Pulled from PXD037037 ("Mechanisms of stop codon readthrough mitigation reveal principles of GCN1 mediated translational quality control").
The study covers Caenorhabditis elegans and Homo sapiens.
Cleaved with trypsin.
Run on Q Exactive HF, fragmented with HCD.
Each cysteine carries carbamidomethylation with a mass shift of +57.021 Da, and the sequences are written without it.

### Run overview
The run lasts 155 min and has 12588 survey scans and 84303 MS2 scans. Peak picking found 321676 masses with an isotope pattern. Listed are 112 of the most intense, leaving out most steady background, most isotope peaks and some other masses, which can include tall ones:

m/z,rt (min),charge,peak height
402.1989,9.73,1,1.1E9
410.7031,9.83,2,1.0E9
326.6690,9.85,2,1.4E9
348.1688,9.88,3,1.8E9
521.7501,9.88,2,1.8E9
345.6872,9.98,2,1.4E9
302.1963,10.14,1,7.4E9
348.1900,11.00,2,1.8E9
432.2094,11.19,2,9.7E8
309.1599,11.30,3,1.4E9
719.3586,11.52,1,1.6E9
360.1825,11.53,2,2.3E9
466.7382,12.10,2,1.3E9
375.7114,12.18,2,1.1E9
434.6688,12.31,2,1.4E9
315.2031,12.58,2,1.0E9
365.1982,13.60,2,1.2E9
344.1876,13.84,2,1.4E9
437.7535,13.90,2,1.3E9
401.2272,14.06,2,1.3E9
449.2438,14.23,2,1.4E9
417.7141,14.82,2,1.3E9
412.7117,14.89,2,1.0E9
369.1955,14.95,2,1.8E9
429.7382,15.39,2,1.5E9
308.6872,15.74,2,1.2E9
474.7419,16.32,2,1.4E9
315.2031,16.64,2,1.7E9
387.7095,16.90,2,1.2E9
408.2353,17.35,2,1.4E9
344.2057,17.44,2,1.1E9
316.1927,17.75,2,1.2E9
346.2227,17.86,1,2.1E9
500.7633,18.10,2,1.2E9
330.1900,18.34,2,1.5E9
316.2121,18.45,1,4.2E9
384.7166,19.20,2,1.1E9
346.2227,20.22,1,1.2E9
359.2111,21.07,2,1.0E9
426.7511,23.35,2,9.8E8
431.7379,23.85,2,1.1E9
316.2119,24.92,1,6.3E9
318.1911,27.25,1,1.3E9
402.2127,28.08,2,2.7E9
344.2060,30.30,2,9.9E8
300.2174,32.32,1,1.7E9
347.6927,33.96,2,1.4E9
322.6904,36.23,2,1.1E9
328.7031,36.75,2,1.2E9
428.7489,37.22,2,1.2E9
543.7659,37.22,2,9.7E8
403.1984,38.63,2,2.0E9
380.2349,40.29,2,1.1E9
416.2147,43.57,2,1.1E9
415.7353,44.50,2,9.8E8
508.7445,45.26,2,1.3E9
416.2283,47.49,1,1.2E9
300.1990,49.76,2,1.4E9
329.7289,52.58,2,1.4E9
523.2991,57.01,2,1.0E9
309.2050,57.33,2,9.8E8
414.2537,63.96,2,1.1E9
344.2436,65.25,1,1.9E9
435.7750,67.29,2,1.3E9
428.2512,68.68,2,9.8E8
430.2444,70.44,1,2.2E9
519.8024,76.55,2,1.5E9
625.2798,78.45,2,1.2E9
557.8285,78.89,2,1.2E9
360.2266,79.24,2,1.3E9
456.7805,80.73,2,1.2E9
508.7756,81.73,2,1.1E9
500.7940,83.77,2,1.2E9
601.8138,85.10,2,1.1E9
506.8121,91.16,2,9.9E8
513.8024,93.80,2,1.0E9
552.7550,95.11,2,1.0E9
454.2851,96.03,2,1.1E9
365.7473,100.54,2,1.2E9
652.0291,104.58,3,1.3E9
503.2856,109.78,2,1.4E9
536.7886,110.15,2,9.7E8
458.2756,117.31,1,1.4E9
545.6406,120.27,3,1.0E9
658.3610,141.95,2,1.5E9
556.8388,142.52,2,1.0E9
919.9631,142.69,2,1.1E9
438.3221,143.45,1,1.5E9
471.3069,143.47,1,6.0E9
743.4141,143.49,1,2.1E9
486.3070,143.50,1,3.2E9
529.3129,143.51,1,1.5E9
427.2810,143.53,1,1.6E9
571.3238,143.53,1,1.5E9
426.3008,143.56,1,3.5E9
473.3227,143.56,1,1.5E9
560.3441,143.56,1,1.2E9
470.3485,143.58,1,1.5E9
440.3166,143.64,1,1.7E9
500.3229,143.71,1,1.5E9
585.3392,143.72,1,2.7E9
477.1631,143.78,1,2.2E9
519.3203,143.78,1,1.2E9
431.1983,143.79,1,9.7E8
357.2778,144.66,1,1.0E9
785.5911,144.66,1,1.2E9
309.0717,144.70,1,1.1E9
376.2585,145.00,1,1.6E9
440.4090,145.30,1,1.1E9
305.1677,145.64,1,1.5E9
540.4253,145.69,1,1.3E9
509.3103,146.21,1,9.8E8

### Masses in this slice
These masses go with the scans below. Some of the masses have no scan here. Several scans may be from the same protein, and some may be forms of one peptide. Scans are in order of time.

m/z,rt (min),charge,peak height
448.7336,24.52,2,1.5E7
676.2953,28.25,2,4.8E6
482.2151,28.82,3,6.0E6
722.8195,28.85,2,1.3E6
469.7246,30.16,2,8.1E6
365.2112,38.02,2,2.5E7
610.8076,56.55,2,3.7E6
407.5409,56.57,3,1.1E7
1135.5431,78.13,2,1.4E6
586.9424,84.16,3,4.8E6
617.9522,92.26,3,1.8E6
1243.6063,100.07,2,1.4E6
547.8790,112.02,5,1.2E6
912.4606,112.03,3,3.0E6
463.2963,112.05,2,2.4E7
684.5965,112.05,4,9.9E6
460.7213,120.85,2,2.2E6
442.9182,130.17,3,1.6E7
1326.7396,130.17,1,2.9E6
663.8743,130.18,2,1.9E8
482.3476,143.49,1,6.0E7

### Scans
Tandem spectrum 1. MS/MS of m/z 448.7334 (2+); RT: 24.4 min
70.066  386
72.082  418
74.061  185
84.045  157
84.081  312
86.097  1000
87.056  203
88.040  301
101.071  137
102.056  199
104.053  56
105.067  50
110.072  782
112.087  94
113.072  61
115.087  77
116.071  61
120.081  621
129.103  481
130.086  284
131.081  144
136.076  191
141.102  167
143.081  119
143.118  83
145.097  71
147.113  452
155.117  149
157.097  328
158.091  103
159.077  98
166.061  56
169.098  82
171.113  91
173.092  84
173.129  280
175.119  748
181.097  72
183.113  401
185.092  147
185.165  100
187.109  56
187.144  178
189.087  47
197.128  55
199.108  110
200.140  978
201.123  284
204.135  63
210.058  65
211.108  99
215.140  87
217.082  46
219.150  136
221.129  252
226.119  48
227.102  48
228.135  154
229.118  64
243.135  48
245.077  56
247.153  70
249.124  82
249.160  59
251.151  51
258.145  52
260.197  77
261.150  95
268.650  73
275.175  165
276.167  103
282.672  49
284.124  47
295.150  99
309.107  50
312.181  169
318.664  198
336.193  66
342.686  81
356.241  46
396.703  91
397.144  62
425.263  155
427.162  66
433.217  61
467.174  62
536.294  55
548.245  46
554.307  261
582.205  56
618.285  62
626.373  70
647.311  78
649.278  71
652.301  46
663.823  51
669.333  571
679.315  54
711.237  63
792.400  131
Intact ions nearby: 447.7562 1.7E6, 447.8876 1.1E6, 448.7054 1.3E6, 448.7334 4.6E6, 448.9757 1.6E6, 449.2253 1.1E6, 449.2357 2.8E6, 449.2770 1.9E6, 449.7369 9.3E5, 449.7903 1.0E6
Leading candidate: NLDEIHR (prob. 0.98)
Protein: Soluble NSF attachment protein 29 (snap-29, P83351) (or a close relative)
Fragment annotation:
175.119 y1 +R
312.181 y2 +H
425.263 y3 +I
554.307 y4 +E
669.333 y5 +D
228.135 b2 +NL
158.091 y1-NH3
295.150 y2-NH3
536.294 y4-H2O
268.650 y4-H2O++
652.301 y5-NH3
211.108 b2-NH3
87.056 a1
200.140 a2
84.045 imm. E-H2O
86.097 imm. L/I
88.040 imm. D
102.056 imm. E
110.072 imm. H
112.087 imm. R-NH3

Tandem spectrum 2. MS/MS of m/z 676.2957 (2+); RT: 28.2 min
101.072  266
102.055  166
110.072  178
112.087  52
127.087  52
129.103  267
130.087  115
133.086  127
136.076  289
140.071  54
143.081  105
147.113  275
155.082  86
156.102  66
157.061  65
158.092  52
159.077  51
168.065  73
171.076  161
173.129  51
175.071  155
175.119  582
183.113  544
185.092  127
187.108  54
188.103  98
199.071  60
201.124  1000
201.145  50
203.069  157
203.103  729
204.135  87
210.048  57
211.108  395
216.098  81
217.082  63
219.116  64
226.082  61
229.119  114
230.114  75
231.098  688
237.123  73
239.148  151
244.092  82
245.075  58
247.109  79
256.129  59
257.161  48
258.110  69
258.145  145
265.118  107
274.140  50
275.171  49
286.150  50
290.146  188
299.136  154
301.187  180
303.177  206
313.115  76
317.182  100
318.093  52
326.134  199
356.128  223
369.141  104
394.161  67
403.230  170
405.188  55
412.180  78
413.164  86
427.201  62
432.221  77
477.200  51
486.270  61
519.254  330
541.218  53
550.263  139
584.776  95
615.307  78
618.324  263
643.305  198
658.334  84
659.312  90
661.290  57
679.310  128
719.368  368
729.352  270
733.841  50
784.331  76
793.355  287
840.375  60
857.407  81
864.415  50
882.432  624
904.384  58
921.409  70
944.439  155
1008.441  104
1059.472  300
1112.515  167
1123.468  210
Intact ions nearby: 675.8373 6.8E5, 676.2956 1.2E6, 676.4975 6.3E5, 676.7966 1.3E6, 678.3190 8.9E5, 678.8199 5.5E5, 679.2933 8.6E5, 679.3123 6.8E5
Leading candidate: EVDSQNEM[Oxidation]LDR (prob. 0.99)
Protein: Soluble NSF attachment protein 29 (snap-29, P83351)
Fragment annotation:
175.119 y1 +R
290.146 y2 +D
403.230 y3 +L
550.263 y4 +M[Oxidation]
679.310 y5 +E
793.355 y6 +N
921.409 y7 +Q
1008.441 y8 +S
1123.468 y9 +D
229.119 b2 +EV
158.092 y1-NH3
486.270 y4-CH4SO
615.307 y5-CH4SO
729.352 y6-CH4SO
857.407 y7-CH4SO
904.384 y7-NH3
944.439 y8-CH4SO
1059.472 y9-CH4SO
211.108 b2-H2O
326.134 b3-H2O
413.164 b4-H2O
102.055 a1
201.124 a2
101.072 imm. Q
112.087 imm. R-NH3

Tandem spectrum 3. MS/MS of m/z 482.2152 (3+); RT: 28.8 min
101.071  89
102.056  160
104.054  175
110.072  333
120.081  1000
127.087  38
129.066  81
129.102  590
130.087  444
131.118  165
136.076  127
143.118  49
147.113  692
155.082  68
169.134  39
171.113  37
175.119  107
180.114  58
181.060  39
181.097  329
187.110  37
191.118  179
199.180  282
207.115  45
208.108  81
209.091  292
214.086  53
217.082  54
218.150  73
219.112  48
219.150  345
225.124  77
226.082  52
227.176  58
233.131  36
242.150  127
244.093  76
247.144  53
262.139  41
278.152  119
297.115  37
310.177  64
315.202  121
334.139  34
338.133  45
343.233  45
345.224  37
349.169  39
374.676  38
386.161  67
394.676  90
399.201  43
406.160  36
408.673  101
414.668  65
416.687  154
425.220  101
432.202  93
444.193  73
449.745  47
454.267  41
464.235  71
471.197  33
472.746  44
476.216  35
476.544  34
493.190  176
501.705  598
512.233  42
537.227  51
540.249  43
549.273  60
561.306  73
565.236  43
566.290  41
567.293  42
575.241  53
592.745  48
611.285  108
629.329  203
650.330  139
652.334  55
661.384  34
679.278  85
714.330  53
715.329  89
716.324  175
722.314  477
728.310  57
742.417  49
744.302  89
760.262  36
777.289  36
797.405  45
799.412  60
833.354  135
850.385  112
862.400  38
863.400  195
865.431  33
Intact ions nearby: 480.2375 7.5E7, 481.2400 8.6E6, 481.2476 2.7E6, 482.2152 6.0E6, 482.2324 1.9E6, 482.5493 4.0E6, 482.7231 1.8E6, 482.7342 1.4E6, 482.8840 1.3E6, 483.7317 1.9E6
Leading candidate: QPENNNHADFMK (prob. 0.99)
Protein: IgGFc-binding protein-like (CELE_T01D3.6, G5EDT4)
Fragment annotation:
147.113 y1 +K
278.152 y2 +M
425.220 y3 +F
540.249 y4 +D
611.285 y5 +A
374.676 y6++ +H
862.400 y7 +N
129.102 y1-H2O
130.087 y1-NH3
537.227 y9-NH3++
208.108 b2-H2O
209.091 b2-NH3
338.133 b3-NH3
565.236 b5-H2O
679.278 b6-H2O
408.673 b7-H2O++
444.193 b8-H2O++
501.705 b9-H2O++
575.241 b10-H2O++
101.071 a1
476.216 prec-H2O+++
476.544 prec-NH3+++
334.139 internal ADF
471.197 internal HADF
102.056 imm. E
104.054 imm. M
110.072 imm. H
120.081 imm. F

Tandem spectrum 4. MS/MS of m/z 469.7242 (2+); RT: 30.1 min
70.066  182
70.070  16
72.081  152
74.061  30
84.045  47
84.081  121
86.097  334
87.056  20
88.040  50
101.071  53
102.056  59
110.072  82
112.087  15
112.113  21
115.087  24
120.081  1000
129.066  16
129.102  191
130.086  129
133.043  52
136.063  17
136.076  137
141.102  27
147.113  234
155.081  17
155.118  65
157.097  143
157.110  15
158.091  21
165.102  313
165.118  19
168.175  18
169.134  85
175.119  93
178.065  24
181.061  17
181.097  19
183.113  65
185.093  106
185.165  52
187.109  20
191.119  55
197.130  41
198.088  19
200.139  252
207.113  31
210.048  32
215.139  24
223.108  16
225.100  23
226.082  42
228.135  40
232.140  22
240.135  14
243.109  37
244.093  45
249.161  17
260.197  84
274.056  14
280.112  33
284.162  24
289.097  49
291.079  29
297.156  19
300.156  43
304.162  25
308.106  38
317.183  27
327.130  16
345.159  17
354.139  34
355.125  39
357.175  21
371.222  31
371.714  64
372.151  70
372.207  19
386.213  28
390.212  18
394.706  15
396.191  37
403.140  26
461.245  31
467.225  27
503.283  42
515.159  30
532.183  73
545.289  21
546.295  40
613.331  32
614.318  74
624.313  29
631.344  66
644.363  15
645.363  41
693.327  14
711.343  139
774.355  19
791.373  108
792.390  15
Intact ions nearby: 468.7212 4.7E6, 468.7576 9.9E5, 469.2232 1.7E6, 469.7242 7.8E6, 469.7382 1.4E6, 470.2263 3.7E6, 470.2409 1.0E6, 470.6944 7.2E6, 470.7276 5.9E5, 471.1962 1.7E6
Leading candidate: FCQNEIK (prob. 0.98)
Protein: IgGFc-binding protein-like (CELE_T01D3.6, G5EDT4)
Fragment annotation:
147.113 y1 +K
260.197 y2 +I
503.283 y4 +NE
631.344 y5 +Q
791.373 y6 +C
396.191 y6++
308.106 b2 +FC
129.102 y1-H2O
130.086 y1-NH3
613.331 y5-H2O
614.318 y5-NH3
774.355 y6-NH3
280.112 a2
354.139 internal QNE-H2O
357.175 internal NEI
372.151 internal QNE
403.140 internal CQN
532.183 internal CQNE
84.045 imm. E-H2O
84.081 imm. K-NH3
86.097 imm. L/I
87.056 imm. N
101.071 imm. Q
102.056 imm. E
120.081 imm. F
133.043 imm. C(cam)

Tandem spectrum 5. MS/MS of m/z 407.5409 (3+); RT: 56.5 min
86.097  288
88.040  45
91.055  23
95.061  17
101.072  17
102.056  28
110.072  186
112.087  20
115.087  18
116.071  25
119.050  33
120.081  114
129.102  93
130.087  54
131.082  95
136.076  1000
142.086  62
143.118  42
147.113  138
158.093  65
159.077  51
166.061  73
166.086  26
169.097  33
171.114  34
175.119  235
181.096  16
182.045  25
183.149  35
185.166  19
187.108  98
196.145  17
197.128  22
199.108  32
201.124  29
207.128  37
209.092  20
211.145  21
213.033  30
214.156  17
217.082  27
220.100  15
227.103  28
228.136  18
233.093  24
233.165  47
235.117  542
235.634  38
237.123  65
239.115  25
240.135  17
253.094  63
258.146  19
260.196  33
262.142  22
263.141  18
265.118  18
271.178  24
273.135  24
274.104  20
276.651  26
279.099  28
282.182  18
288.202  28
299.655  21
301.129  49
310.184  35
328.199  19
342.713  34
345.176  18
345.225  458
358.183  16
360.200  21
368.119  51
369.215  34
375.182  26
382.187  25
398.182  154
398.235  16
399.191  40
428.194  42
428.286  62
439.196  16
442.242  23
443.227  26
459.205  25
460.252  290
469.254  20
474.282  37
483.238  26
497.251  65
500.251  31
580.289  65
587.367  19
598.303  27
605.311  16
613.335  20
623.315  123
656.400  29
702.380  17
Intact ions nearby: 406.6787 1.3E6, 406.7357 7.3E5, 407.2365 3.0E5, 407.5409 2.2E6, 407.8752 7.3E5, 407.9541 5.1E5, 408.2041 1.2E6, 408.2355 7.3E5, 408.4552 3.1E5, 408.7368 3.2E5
Leading candidate: PHYVTYDGLR (prob. 0.99)
Protein: IgGFc-binding protein-like (CELE_T01D3.6, G5EDT4)
Fragment annotation:
175.119 y1 +R
288.202 y2 +L
345.225 y3 +G
460.252 y4 +D
623.315 y5 +Y
235.117 b2 +PH
398.182 b3 +Y
497.251 b4 +V
598.303 b5 +T
299.655 b5++
158.093 y1-NH3
271.178 y2-NH3
328.199 y3-NH3
442.242 y4-H2O
443.227 y4-NH3
605.311 y5-H2O
580.289 b5-H2O
469.254 a4
143.118 internal GL-CO
171.114 internal GL
201.124 internal VT
237.123 internal TY-CO
263.141 internal YV
265.118 internal TY
273.135 internal HY-CO
279.099 internal YD
301.129 internal HY
86.097 imm. L/I
88.040 imm. D
110.072 imm. H
112.087 imm. R-NH3
136.076 imm. Y

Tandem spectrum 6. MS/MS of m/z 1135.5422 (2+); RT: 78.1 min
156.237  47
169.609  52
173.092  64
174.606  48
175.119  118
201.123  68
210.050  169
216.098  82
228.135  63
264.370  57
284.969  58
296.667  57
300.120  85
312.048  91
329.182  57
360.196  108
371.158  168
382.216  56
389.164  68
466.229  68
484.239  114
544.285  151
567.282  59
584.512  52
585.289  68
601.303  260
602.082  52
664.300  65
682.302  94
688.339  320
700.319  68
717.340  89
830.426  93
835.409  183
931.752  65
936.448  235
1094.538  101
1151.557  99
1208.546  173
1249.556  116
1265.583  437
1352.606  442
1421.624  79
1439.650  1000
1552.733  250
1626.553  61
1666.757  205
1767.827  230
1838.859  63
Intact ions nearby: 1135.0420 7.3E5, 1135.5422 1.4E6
Leading candidate: LSETATNLSSGGGSATFSGPSGQR as its M+1 isotope (prob. 0.99)
Protein: Soluble NSF attachment protein 29 (snap-29, P83351)
Fragment annotation:
175.119 y1 +R
360.196 y3 +GQ
544.285 y5 +PS
601.303 y6 +G
688.339 y7 +S
835.409 y8 +F
936.448 y9 +T
1094.538 y11 +SA
1151.557 y12 +G
1208.546 y13 +G
1265.583 y14 +G
1352.606 y15 +S
1439.650 y16 +S
1552.733 y17 +L
1666.757 y18 +N
1767.827 y19 +T
1838.859 y20 +A
201.123 b2 +LS
717.340 b7
830.426 b8 +L
1421.624 y16-H2O
484.239 b5-H2O
585.289 b6-H2O
700.319 b7-NH3
173.092 internal TA
216.098 internal TN
228.135 internal NL
329.182 internal TNL
389.164 internal SETA

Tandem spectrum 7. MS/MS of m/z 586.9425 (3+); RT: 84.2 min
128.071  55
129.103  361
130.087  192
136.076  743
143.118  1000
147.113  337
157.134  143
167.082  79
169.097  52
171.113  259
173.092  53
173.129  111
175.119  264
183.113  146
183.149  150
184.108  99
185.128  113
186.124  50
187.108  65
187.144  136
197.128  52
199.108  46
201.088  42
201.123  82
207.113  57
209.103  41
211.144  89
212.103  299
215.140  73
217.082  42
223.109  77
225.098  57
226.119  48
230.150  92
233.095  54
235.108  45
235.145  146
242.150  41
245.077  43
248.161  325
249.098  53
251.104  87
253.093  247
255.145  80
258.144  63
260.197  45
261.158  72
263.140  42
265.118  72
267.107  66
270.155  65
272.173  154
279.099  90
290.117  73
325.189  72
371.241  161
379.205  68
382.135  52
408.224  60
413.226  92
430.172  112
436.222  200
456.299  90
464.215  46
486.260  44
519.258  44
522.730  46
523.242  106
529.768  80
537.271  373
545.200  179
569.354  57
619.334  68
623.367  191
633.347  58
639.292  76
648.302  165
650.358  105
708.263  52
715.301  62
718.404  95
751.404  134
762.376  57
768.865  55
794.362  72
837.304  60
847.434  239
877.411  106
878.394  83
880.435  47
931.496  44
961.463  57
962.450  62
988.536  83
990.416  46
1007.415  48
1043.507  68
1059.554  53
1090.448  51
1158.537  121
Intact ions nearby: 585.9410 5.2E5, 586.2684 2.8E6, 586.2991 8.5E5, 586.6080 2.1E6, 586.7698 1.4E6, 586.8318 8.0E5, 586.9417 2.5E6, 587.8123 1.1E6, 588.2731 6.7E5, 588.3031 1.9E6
Leading candidate: unassigned

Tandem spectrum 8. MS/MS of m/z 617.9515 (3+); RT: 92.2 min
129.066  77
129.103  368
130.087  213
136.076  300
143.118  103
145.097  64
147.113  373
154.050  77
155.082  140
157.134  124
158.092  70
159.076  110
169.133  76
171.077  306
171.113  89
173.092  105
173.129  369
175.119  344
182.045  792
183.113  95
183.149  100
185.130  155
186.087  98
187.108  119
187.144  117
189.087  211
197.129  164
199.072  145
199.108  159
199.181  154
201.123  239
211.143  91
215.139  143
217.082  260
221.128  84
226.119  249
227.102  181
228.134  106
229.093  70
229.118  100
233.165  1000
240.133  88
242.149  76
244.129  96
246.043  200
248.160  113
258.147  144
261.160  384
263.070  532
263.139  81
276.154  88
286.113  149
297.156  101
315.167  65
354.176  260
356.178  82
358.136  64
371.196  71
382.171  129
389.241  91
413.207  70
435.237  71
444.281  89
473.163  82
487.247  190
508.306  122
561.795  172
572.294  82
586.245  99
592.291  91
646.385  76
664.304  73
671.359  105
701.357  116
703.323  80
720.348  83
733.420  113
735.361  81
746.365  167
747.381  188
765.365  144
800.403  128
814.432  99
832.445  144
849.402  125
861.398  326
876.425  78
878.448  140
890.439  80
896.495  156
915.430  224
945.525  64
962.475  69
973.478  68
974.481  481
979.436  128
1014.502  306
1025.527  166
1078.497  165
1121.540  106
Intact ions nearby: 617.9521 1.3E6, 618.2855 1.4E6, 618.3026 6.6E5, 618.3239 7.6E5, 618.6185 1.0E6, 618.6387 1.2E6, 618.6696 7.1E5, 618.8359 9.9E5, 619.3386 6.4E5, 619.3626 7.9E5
Leading candidate: DM[Oxidation]LGGNGIVDEYHIM[Oxidation]R (prob. 0.90)
Protein: Probable glutaryl-CoA dehydrogenase, mitochondrial (F54D5.7, Q20772)
Fragment annotation:
175.119 y1 +R
435.237 y3 +IM[Oxidation]
572.294 y4 +H
735.361 y5 +Y
979.436 y7 +DE
1078.497 y8 +V
263.070 b2 +DM[Oxidation]
158.092 y1-NH3
671.359 y5-CH4SO
800.403 y6-CH4SO
915.430 y7-CH4SO
1014.502 y8-CH4SO
199.072 b2-CH4SO
136.076 imm. Y

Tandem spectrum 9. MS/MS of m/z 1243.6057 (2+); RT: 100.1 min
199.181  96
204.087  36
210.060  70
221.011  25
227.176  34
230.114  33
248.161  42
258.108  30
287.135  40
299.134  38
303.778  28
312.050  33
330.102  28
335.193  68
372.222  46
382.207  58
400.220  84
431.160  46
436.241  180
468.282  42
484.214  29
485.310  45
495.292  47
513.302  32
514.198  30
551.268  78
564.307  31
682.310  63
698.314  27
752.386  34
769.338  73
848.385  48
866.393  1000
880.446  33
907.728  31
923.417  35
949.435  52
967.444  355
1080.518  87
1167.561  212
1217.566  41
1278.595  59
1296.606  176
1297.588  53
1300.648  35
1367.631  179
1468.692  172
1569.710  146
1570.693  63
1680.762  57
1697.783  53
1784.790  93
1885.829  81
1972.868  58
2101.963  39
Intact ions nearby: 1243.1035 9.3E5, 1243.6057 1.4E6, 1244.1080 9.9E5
Leading candidate: ILGTGASTSQTTAESLTPSMDTSTK as its M+1 isotope (prob. 0.99)
Protein: Soluble NSF attachment protein 29 (snap-29, P83351)
Fragment annotation:
248.161 y2 +TK
335.193 y3 +S
436.241 y4 +T
551.268 y5 +D
682.310 y6 +M
769.338 y7 +S
866.393 y8 +P
967.444 y9 +T
1080.518 y10 +L
1167.561 y11 +S
1296.606 y12 +E
1367.631 y13 +A
1468.692 y14 +T
1569.710 y15 +T
1697.783 y16 +Q
1784.790 y17 +S
1972.868 y19 +ST
227.176 b2 +IL
513.302 b6
848.385 y8-H2O
949.435 y9-H2O
1278.595 y12-H2O
1680.762 y16-NH3
495.292 b6-H2O
1300.648 b14-H2O
199.181 a2
485.310 a6
230.114 internal QT
287.135 internal GTGA
431.160 internal PSMD

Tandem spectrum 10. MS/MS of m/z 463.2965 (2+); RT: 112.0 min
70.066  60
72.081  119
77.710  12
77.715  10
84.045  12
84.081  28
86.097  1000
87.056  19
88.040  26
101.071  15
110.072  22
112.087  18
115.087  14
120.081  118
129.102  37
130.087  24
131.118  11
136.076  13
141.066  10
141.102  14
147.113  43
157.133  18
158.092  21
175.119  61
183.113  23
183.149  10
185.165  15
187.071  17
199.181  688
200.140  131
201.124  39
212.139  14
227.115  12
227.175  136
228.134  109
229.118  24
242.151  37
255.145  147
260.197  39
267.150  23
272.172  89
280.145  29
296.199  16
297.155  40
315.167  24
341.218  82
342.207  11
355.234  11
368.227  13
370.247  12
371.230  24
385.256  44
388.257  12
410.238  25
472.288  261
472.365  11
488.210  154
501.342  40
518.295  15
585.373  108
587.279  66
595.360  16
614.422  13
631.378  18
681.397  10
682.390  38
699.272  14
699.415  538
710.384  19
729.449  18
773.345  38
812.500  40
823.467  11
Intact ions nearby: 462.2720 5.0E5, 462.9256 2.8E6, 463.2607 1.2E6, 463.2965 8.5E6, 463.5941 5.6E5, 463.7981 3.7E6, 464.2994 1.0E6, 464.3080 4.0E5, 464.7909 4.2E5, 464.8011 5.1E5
Leading candidate: no peptide assigned

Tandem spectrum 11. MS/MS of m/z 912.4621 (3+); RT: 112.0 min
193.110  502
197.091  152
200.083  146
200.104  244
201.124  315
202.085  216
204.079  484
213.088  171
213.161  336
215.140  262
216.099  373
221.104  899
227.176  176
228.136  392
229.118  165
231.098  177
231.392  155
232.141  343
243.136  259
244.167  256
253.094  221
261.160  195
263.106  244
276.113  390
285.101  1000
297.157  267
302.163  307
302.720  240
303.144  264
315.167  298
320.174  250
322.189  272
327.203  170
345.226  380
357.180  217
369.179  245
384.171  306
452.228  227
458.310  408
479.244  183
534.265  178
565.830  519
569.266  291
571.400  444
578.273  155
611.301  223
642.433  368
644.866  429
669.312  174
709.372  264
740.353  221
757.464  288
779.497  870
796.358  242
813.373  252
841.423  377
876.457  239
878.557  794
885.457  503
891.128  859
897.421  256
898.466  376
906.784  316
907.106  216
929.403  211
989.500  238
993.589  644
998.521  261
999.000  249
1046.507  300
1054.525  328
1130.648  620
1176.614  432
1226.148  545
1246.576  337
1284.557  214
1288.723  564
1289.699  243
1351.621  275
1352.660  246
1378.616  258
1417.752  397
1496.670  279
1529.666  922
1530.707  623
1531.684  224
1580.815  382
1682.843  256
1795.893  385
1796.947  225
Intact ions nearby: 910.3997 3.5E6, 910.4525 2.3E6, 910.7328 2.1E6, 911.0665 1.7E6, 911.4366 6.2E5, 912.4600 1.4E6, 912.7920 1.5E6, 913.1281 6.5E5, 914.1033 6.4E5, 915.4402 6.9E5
Leading candidate: HM[Oxidation]VNLETVNTYEGTHDVHALILGR (prob. 0.98)
Protein: Probable glutaryl-CoA dehydrogenase, mitochondrial (F54D5.7, Q20772)
Fragment annotation:
232.141 y2 +GR
345.226 y3 +L
458.310 y4 +I
571.400 y5 +L
642.433 y6 +A
779.497 y7 +H
878.557 y8 +V
993.589 y9 +D
1130.648 y10 +H
565.830 y10++
1288.723 y12 +GT
644.866 y12++
1417.752 y13 +E
709.372 y13++
1580.815 y14 +Y
841.423 y15++ +T
1795.893 y16 +N
898.466 y16++
998.521 y18++ +TV
1176.614 y21++ +NLE
1226.148 y22++ +V
285.101 b2 +HM[Oxidation]
384.171 b3 +V
611.301 b5 +NL
740.353 b6 +E
578.273 b10++
929.403 b16++
989.500 y18-H2O++
1054.525 y19-NH3++
221.104 b2-CH4SO
320.174 b3-CH4SO
876.457 b8-CH4SO
569.266 b10-H2O++
891.128 prec-CH4SO+++
906.784 prec-NH3+++
201.124 internal TV
213.088 internal ET-H2O
215.140 internal LE-CO
216.099 internal NT
227.176 internal LI
228.136 internal NL
231.098 internal ET
243.136 internal LE
253.094 internal HD
297.157 internal TVN-H2O
315.167 internal TVN
322.189 internal HAL
327.203 internal VNL
357.180 internal NLE

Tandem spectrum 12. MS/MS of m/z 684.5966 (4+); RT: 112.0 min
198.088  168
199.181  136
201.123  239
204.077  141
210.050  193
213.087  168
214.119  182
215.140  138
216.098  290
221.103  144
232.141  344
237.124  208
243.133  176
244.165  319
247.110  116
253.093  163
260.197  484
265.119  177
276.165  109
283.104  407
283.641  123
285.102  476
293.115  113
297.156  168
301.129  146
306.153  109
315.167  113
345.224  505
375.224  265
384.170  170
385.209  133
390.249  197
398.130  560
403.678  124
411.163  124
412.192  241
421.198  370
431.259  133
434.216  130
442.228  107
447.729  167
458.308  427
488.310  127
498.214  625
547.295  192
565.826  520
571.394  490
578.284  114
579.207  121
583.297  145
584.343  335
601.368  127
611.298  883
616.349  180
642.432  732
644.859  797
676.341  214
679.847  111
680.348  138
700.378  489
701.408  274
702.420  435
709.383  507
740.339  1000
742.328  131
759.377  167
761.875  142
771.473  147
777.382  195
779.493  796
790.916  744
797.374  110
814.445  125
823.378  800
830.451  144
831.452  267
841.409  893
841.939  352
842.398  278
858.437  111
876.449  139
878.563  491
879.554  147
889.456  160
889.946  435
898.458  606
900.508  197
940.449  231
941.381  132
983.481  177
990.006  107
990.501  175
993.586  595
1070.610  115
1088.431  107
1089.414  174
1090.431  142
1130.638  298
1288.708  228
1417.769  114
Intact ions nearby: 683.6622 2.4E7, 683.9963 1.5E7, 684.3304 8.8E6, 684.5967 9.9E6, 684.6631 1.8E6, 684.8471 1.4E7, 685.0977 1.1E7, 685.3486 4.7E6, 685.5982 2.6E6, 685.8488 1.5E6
The same neutral mass as scan 11, at another charge and at about the same time. The peaks in common include that scan's y9, y10, y10++, y12, y12++, y13, y13++ and y16++.
Leading candidate: HM[Oxidation]VNLETVNTYEGTHDVHALILGR (prob. 0.99)
Protein: Probable glutaryl-CoA dehydrogenase, mitochondrial (F54D5.7, Q20772)
Fragment annotation:
232.141 y2 +GR
345.224 y3 +L
458.308 y4 +I
571.394 y5 +L
642.432 y6 +A
779.493 y7 +H
390.249 y7++
878.563 y8 +V
993.586 y9 +D
1130.638 y10 +H
565.826 y10++
616.349 y11++ +T
1288.708 y12 +G
644.859 y12++
1417.769 y13 +E
709.383 y13++
790.916 y14++ +Y
898.458 y16++ +NT
285.102 b2 +HM[Oxidation]
384.170 b3 +V
498.214 b4 +N
611.298 b5 +L
306.153 b5++
740.339 b6 +E
421.198 b7++ +T
940.449 b8 +V
578.284 b10++ +NT
700.378 y13-H2O++
889.456 y16-H2O++
889.946 y16-NH3++
990.006 y18-NH3++
221.103 b2-CH4SO
434.216 b4-CH4SO
676.341 b6-CH4SO
823.378 b7-H2O
412.192 b7-H2O++
990.501 b9-CH4SO
680.348 prec-NH3++++
198.088 internal NT-H2O
201.123 internal TV
214.119 internal VN
215.140 internal LE-CO
216.098 internal NT
237.124 internal TY-CO
243.133 internal LE
247.110 internal M[Oxidation]V
253.093 internal HD
265.119 internal TY
293.115 internal YE
297.156 internal TVN-H2O
315.167 internal TVN
411.163 internal GTHD

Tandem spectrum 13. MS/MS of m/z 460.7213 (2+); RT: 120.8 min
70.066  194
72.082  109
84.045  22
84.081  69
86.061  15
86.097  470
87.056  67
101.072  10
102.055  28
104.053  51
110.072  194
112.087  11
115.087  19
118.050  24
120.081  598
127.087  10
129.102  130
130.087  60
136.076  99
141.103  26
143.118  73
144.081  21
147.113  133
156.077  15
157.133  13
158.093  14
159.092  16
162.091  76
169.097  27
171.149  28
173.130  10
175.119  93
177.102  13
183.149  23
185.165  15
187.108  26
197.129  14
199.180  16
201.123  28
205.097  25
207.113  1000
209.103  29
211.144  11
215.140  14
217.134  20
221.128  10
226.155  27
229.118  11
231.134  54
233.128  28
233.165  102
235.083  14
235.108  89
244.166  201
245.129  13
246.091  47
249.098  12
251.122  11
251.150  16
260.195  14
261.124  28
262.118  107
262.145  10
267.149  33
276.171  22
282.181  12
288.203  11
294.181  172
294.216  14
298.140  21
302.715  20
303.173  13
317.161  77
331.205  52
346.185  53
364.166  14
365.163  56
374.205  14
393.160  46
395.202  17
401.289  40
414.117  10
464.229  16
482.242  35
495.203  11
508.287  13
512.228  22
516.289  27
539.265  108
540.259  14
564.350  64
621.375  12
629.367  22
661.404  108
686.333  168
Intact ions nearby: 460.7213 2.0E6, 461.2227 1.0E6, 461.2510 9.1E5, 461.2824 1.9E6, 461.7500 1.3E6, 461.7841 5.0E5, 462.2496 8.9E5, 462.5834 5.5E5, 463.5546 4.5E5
Leading candidate: SFFGGMFK (prob. 0.99)
Protein: Soluble NSF attachment protein 29 (snap-29, P83351)
Fragment annotation:
147.113 y1 +K
294.181 y2 +F
482.242 y4 +GM
539.265 y5 +G
686.333 y6 +F
235.108 b2 +SF
129.102 y1-H2O
130.087 y1-NH3
276.171 y2-H2O
364.166 b3-H2O
207.113 a2
246.091 internal GGM
262.118 internal FGG
393.160 internal FGGM
84.081 imm. K-NH3
104.053 imm. M
120.081 imm. F

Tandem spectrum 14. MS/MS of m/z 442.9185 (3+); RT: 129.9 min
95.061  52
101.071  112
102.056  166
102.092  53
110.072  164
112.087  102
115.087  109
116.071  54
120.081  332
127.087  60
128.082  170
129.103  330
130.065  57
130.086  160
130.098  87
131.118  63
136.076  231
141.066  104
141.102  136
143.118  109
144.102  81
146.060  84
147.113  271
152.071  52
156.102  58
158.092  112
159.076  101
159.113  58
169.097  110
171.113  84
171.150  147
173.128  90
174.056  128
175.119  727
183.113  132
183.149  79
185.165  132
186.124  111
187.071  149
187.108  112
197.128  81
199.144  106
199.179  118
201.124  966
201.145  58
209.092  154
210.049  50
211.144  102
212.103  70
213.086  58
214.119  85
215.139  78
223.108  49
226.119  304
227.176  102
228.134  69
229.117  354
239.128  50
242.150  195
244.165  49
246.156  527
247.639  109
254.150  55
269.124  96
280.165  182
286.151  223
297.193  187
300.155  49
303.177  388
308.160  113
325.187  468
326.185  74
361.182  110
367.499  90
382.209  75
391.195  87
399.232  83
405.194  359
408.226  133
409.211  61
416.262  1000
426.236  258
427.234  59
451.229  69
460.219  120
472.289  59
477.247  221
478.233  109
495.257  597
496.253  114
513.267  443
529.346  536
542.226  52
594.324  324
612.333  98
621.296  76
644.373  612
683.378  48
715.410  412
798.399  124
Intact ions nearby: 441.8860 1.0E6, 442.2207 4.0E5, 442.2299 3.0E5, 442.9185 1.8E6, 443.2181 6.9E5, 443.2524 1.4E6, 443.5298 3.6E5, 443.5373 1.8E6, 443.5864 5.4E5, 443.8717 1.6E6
Leading candidate: AAVEAQLDIIQR (prob. 0.95)
Protein: Cilia- and flagella-associated protein 46 (CFAP46, Q8IYW2, Homo sapiens)
Fragment annotation:
175.119 y1 +R
303.177 y2 +Q
416.262 y3 +I
529.346 y4 +I
644.373 y5 +D
242.150 b3 +AAV
683.378 b7
798.399 b8 +D
158.092 y1-NH3
286.151 y2-NH3
399.232 y3-NH3
115.087 a2
300.155 internal AVE
101.071 imm. Q
102.056 imm. E
112.087 imm. R-NH3

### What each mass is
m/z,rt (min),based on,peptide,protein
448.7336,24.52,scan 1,NLDEIHR,snap-29 (or a close relative)
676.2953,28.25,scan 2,EVDSQNEM[Oxidation]LDR,snap-29
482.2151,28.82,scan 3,QPENNNHADFMK,IgGFc-binding protein-like (G5EDT4)
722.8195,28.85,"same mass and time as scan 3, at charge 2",QPENNNHADFMK,IgGFc-binding protein-like (G5EDT4)
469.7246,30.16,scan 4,FCQNEIK,IgGFc-binding protein-like (G5EDT4)
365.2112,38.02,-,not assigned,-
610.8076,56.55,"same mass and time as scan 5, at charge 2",PHYVTYDGLR,IgGFc-binding protein-like (G5EDT4)
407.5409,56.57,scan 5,PHYVTYDGLR,IgGFc-binding protein-like (G5EDT4)
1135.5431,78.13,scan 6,LSETATNLSSGGGSATFSGPSGQR as its M+1 isotope,snap-29
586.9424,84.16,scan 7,not assigned,-
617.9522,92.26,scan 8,DM[Oxidation]LGGNGIVDEYHIM[Oxidation]R,F54D5.7
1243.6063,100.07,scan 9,ILGTGASTSQTTAESLTPSMDTSTK as its M+1 isotope,snap-29
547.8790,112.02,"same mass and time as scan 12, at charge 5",HM[Oxidation]VNLETVNTYEGTHDVHALILGR,F54D5.7
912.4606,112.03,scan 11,HM[Oxidation]VNLETVNTYEGTHDVHALILGR,F54D5.7
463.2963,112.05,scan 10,not assigned,-
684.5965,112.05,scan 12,HM[Oxidation]VNLETVNTYEGTHDVHALILGR,F54D5.7
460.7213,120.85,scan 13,SFFGGMFK,snap-29
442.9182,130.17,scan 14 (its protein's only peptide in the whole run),AAVEAQLDIIQR,CFAP46 (rests on one peptide)
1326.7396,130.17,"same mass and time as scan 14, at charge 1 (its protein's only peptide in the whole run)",AAVEAQLDIIQR,CFAP46 (rests on one peptide)
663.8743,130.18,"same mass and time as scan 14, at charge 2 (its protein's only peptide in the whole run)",AAVEAQLDIIQR,CFAP46 (rests on one peptide)
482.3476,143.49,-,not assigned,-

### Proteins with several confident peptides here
- Scans 1, 2, 6, 9 and 13: 5 peptides of Soluble NSF attachment protein 29 (snap-29, P83351). These scans cover residues 88-94, 108-115, 140-163, 209-219 and 241-265 of its 277 residues. 1 of the peptides could also come from a close relative.
- Scans 3, 4 and 5: 3 peptides of IgGFc-binding protein-like (CELE_T01D3.6, G5EDT4). These scans cover residues 139-145, 194-203 and 361-372 of its 927 residues.
- Scans 8, 11 and 12: 2 peptides of Probable glutaryl-CoA dehydrogenase, mitochondrial (F54D5.7, Q20772). These scans cover residues 361-400 of its 409 residues.